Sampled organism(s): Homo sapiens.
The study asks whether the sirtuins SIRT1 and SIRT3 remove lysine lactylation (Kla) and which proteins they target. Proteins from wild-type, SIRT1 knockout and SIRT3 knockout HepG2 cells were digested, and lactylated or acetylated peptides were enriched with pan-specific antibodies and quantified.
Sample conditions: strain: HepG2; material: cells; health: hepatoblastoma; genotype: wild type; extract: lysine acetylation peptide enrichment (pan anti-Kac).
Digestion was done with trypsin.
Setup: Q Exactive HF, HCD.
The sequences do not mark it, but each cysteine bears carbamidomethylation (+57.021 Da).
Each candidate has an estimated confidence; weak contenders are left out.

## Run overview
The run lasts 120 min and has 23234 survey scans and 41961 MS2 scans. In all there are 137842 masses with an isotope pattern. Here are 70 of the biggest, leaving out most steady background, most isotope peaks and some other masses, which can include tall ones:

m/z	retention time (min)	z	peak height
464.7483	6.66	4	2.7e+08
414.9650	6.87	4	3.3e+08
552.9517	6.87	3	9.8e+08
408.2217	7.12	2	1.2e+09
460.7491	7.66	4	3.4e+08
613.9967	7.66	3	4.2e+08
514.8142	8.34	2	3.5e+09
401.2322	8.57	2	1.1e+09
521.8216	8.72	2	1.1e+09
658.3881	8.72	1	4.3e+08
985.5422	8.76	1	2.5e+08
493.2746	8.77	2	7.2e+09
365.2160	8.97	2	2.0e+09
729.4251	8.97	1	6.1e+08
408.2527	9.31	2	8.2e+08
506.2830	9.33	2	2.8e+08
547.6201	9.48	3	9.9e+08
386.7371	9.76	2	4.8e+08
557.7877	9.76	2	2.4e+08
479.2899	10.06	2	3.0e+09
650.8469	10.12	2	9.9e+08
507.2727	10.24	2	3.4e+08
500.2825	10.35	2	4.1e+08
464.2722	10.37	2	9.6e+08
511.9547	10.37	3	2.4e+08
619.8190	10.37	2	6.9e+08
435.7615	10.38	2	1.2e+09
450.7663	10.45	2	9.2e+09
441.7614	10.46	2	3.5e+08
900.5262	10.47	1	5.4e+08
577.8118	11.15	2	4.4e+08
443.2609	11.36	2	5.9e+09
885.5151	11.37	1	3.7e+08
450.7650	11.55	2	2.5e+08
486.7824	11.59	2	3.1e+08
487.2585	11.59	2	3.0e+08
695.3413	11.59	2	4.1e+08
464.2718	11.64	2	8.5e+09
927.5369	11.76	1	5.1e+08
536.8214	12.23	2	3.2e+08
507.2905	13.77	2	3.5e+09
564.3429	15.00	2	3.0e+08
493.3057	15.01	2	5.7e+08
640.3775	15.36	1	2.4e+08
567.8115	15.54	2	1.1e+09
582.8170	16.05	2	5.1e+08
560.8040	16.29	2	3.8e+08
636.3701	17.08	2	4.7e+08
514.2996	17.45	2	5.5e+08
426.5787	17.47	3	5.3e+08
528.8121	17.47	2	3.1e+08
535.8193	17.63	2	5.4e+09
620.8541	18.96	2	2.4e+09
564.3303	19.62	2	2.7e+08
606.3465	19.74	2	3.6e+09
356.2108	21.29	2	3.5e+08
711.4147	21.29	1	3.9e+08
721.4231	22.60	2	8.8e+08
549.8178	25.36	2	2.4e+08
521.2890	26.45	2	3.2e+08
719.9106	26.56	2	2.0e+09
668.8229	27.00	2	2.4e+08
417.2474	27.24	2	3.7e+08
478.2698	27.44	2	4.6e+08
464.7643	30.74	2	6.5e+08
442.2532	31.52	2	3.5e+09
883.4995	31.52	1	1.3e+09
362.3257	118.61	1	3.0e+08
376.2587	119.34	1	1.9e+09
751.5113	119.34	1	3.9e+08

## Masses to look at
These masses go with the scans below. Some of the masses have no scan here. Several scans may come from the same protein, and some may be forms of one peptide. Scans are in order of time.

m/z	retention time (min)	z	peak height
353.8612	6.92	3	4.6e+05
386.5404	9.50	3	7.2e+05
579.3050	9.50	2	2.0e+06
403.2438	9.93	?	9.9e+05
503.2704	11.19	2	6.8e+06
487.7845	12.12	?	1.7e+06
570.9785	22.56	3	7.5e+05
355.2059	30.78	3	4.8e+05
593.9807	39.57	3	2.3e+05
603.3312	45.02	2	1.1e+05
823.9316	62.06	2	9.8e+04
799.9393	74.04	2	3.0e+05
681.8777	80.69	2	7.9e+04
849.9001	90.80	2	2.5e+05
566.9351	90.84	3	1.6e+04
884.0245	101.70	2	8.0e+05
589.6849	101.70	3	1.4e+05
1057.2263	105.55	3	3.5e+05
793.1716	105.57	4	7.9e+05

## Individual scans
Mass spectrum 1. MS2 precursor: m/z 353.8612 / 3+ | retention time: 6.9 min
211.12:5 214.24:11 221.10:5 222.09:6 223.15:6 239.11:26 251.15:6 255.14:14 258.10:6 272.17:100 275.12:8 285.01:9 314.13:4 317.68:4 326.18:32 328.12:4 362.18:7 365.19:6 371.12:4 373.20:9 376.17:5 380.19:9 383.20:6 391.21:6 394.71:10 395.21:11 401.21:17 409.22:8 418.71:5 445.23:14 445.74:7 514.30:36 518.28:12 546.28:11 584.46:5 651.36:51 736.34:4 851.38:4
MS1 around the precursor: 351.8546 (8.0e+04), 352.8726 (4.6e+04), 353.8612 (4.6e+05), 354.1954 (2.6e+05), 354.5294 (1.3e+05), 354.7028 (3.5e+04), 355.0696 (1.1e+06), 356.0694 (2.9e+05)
Likeliest peptide: K(+42.01)THHIEPR [98%]
Source protein: Peroxisomal bifunctional enzyme (EHHADH, Q08426)
Assigned peaks:
- 211.12: int. TH-CO
- 221.10: int. TH-H2O
- 223.15: int. HI-CO
- 239.11: int. TH
- 251.15: int. HI
- 255.14: y2-NH3
- 272.17: y2
- 275.12: int. HH
- 326.18: y5++
- 362.18: int. HIE-H2O
- 376.17: int. THH
- 380.19: int. HIE
- 383.20: y3-H2O
- 391.21: b3-H2O
- 401.21: y3
- 409.22: b3
- 445.23: y7++
- 514.30: y4
- 518.28: a4
- 546.28: b4
- 651.36: y5

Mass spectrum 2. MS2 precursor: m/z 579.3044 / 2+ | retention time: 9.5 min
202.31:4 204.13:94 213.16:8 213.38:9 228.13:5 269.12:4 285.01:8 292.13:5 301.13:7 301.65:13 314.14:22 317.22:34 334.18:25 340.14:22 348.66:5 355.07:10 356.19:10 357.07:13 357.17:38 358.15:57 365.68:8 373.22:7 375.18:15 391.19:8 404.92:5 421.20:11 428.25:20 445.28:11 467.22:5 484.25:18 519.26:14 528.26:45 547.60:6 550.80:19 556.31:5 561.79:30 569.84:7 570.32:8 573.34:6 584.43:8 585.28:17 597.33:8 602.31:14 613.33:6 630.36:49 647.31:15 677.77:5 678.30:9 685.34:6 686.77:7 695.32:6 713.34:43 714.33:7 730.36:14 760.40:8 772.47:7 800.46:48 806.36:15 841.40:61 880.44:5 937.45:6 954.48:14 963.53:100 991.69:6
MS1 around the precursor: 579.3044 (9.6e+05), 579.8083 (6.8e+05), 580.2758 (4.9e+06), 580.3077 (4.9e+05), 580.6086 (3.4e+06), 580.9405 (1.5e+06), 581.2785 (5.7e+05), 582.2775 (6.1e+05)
Likeliest peptide: GHYK(+42.01)GQQIGK [90%]
Source protein: Large ribosomal subunit protein uL24 (RPL26, P61254) (or a close relative)
Assigned peaks:
- 204.13: y2
- 228.13: int. K(+42.01)G
- 301.13: int. HY
- 314.14: int. GQQ
- 317.22: y3
- 334.18: int. YK(+42.01)
- 340.14: b3-H2O
- 348.66: b6-NH3++
- 356.19: int. K(+42.01)GQ
- 357.17: b6++
- 358.15: b3
- 391.19: int. YK(+42.01)G
- 421.20: b7++
- 428.25: y4-NH3
- 445.28: y4
- 484.25: int. K(+42.01)GQQ
- 528.26: b4
- 550.80: y9++
- 556.31: y5-NH3
- 573.34: y5
- 585.28: b5
- 613.33: y6-NH3
- 630.36: y6
- 685.34: a6
- 695.32: b6-H2O
- 713.34: b6
- 800.46: y7
- 841.40: b7
- 937.45: b8-NH3
- 954.48: b8
- 963.53: y8

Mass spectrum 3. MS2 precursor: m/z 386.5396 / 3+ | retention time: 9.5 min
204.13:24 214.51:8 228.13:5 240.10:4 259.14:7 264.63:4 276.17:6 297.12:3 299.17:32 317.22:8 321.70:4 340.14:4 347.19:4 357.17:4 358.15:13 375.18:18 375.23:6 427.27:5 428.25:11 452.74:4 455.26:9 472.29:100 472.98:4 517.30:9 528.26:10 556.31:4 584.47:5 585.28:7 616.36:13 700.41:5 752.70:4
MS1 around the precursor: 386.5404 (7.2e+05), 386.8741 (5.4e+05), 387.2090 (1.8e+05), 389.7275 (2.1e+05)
Same neutral mass as scan 2, at another charge and at about the same time. Shared peaks include scan 2's b3, b4, b5, b6++, y2 and y3.
Likeliest peptide: GHYK(+42.01)GQQIGK [99%]
Source protein: Large ribosomal subunit protein uL24 (RPL26, P61254) (or a close relative)
Assigned peaks:
- 204.13: y2
- 264.63: b4++
- 299.17: int. QIG
- 317.22: y3
- 340.14: b3-H2O
- 357.17: b6++
- 358.15: b3
- 427.27: y4-H2O
- 428.25: y4-NH3
- 528.26: b4
- 556.31: y5-NH3
- 585.28: b5

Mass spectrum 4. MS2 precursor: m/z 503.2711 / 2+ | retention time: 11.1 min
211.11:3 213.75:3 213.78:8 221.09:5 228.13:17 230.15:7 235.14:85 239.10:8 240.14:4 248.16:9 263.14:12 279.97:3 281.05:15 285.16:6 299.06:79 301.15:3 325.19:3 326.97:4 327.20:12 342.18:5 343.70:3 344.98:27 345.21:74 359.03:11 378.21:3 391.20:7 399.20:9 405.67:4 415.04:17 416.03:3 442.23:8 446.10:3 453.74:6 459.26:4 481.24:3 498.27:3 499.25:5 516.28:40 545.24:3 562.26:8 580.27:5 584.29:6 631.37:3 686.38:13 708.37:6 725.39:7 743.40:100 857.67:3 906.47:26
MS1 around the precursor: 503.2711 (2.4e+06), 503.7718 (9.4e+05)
Likeliest peptide: VYGK(+42.01)GNPTK [99%]
Source protein: Carbamoyl-phosphate synthase [ammonia], mitochondrial (CPS1, P31327)
Assigned peaks:
- 228.13: int. GK(+42.01)
- 230.15: y2-H2O
- 235.14: a2
- 248.16: y2
- 263.14: b2
- 285.16: int. GK(+42.01)G
- 327.20: y3-H2O
- 342.18: int. K(+42.01)GN
- 343.70: y6++
- 345.21: y3
- 391.20: int. YGK(+42.01)
- 399.20: int. GK(+42.01)GN
- 442.23: y4-NH3
- 453.74: y8++
- 459.26: y4
- 498.27: y5-H2O
- 499.25: y5-NH3
- 516.28: y5
- 686.38: y6
- 725.39: y7-H2O
- 743.40: y7
- 906.47: y8

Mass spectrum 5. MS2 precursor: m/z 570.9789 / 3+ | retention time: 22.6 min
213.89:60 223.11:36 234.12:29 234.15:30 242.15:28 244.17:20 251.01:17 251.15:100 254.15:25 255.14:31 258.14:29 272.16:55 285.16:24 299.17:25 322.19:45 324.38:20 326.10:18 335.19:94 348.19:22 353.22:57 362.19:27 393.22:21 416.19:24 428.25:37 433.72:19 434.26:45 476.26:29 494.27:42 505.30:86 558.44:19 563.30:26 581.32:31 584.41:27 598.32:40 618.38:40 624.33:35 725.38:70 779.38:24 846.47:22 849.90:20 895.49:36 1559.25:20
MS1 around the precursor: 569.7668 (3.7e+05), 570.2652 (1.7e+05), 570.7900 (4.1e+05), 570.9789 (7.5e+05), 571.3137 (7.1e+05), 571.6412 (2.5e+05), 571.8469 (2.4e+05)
Likeliest peptide: LHAATSK(+42.01)NNNLAVTSK [99%]
Source protein: V-type proton ATPase subunit C 1 (ATP6V1C1, P21283)
Assigned peaks:
- 234.15: y2
- 251.15: b2
- 254.15: int. AVT-H2O
- 258.14: int. SK(+42.01)
- 272.16: int. AVT
- 285.16: int. K(+42.01)N
- 299.17: int. NLA
- 322.19: b3
- 335.19: y3
- 393.22: b4
- 434.26: y4
- 476.26: b5-H2O
- 494.27: b5
- 505.30: y5
- 563.30: b6-H2O
- 581.32: b6
- 618.38: y6
- 846.47: y8

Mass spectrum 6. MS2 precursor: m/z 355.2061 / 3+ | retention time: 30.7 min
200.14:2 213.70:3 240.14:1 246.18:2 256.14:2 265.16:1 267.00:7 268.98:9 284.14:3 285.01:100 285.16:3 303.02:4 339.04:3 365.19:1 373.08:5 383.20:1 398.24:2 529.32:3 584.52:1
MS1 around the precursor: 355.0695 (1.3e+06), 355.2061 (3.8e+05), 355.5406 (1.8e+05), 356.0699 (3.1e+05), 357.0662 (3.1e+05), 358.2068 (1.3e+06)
Likeliest peptide: K(+42.01)NIHPWVK [90%]
Source protein: Carbamoyl-phosphate synthase [ammonia], mitochondrial (CPS1, P31327)
Assigned peaks:
- 246.18: y2
- 265.16: y4++
- 285.16: b2
- 398.24: b3
- 529.32: y4

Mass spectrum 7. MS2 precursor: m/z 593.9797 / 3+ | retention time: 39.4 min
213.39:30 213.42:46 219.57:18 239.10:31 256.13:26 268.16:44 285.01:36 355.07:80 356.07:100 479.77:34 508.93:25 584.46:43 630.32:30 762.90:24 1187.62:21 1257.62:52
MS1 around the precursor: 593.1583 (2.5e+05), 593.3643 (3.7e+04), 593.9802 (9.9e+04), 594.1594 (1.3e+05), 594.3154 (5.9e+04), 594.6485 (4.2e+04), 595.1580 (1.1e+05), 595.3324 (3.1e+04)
Likeliest peptide: SPAPK(+42.01)PSDLRPGDVSSK [60%]; something unlisted [40%]
Source protein: Caldesmon (CALD1, Q05682), if the peptide is right
Assigned peaks:
- 256.13: b3
- 479.77: y9++
- 762.90: y14++
- 1257.62: y12

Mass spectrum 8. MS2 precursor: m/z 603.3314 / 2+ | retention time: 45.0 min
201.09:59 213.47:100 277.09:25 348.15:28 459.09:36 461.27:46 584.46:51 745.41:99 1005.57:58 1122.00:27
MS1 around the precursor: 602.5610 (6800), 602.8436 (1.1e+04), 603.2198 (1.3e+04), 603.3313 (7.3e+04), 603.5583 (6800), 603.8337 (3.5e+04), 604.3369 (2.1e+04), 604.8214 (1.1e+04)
Likeliest peptide: AEFLNK(+42.01)SVQK [90%]
Source protein: Caldesmon (CALD1, Q05682)
Assigned peaks:
- 201.09: b2
- 348.15: b3
- 461.27: y4
- 745.41: y6
- 1005.57: y8

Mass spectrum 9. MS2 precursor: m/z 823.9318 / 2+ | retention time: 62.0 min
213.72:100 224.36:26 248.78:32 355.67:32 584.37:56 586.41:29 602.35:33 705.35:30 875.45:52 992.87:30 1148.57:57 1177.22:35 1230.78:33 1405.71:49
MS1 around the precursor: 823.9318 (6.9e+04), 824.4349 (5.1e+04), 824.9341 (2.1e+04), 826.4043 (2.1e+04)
Likeliest peptide: QISK(+42.01)CLGLTEAQTR [90%]
Source protein: Carbamoyl-phosphate synthase [ammonia], mitochondrial (CPS1, P31327)
Assigned peaks:
- 705.35: y6
- 875.45: y8
- 1148.57: y10
- 1405.71: y12

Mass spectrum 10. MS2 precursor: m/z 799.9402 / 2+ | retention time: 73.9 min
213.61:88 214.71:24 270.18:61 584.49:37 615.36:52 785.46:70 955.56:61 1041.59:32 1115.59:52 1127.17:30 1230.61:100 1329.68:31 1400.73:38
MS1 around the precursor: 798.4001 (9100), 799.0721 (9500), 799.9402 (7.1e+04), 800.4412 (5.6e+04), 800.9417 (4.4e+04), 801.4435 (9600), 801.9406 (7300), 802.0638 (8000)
Likeliest peptide: VVAVDCGIK(+42.01)NNVIR [99%]
Source protein: Carbamoyl-phosphate synthase [ammonia], mitochondrial (CPS1, P31327)
Assigned peaks:
- 270.18: b3
- 615.36: y5
- 785.46: y6
- 955.56: y8
- 1115.59: y9
- 1230.61: y10
- 1329.68: y11
- 1400.73: y12

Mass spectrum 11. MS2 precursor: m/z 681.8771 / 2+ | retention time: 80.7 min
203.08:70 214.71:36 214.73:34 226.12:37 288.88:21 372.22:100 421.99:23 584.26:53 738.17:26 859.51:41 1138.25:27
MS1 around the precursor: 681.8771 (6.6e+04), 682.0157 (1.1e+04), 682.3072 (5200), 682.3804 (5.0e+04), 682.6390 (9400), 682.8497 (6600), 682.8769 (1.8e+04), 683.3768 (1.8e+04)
Likeliest peptide: AMLSTGFK(+42.01)IPQK [90%]
Source protein: Carbamoyl-phosphate synthase [ammonia], mitochondrial (CPS1, P31327)
Assigned peaks:
- 203.08: b2
- 226.12: int. PQ
- 372.22: y3
- 859.51: y7

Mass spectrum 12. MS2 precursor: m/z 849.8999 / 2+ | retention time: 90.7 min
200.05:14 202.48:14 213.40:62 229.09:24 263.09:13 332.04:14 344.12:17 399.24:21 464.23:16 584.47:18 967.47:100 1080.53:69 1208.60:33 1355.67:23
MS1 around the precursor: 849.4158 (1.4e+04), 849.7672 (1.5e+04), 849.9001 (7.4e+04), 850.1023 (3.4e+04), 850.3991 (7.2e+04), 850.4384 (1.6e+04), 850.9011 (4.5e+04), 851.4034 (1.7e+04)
Likeliest peptide: NNDFQLGK(+42.01)EFSMAR [90%]
Source protein: Inhibitor of growth protein 3 (ING3, Q9NXR8)
Assigned peaks:
- 229.09: b2
- 344.12: b3
- 464.23: y4
- 967.47: y8
- 1208.60: y10
- 1355.67: y11

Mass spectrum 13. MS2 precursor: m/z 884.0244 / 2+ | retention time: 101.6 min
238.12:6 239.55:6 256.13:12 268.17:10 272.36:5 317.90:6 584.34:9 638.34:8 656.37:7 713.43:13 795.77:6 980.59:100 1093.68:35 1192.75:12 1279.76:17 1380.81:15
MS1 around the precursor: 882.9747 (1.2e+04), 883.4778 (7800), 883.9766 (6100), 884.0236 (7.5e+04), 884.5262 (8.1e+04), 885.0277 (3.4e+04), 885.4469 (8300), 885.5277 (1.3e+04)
Likeliest peptide: ATTITSVLPK(+42.01)PALVASR [90%]
Source protein: Carbamoyl-phosphate synthase [ammonia], mitochondrial (CPS1, P31327)
Assigned peaks:
- 256.13: b3-H2O
- 268.17: int. PK(+42.01)
- 656.37: b7-H2O
- 713.43: y7
- 980.59: y9
- 1093.68: y10
- 1192.75: y11
- 1279.76: y12
- 1380.81: y13

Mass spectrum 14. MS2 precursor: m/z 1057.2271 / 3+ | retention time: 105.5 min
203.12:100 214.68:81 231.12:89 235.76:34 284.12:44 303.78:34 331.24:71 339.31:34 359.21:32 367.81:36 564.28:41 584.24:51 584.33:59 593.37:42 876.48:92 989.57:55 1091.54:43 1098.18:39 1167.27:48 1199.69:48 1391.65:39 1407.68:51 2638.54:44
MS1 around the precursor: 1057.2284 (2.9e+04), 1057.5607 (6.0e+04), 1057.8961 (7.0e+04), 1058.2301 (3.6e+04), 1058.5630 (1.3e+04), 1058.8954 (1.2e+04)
Likeliest peptide: VMIGENVDEK(+42.01)HLPTLDHPIIPADYVAIK [90%]
Source protein: Carbamoyl-phosphate synthase [ammonia], mitochondrial (CPS1, P31327)
Assigned peaks:
- 203.12: a2
- 231.12: b2
- 284.12: int. PAD
- 331.24: y3
- 593.37: y5
- 876.48: y8
- 989.57: y9
- 1199.69: y11
- 1407.68: b12

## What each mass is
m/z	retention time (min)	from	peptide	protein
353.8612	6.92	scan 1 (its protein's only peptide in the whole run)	K(+42.01)THHIEPR	EHHADH (rests on one peptide)
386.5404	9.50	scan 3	GHYK(+42.01)GQQIGK	RPL26 (or a close relative)
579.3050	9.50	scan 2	GHYK(+42.01)GQQIGK	RPL26 (or a close relative)
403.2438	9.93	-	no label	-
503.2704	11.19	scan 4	VYGK(+42.01)GNPTK	CPS1
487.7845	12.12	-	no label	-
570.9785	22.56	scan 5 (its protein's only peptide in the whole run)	LHAATSK(+42.01)NNNLAVTSK	ATP6V1C1 (rests on one peptide)
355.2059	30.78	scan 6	K(+42.01)NIHPWVK	CPS1
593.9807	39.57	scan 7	SPAPK(+42.01)PSDLRPGDVSSK (uncertain)	CALD1, if the peptide is right
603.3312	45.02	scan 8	AEFLNK(+42.01)SVQK	CALD1
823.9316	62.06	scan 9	QISK(+42.01)CLGLTEAQTR	CPS1
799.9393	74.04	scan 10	VVAVDCGIK(+42.01)NNVIR	CPS1
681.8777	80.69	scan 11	AMLSTGFK(+42.01)IPQK	CPS1
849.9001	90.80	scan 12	NNDFQLGK(+42.01)EFSMAR	ING3
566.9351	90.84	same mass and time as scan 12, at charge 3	NNDFQLGK(+42.01)EFSMAR	ING3
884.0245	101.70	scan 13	ATTITSVLPK(+42.01)PALVASR	CPS1
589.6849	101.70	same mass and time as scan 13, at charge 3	ATTITSVLPK(+42.01)PALVASR	CPS1
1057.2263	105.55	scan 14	VMIGENVDEK(+42.01)HLPTLDHPIIPADYVAIK	CPS1
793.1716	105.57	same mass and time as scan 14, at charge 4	VMIGENVDEK(+42.01)HLPTLDHPIIPADYVAIK	CPS1

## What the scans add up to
- Scans 4, 6, 9, 10, 11, 13 and 14: 7 peptides of Carbamoyl-phosphate synthase [ammonia], mitochondrial (CPS1, P31327). These scans cover residues 211-233, 403-419, 916-929, 935-942, 1282-1309 and 1349-1360 of its 1500 residues.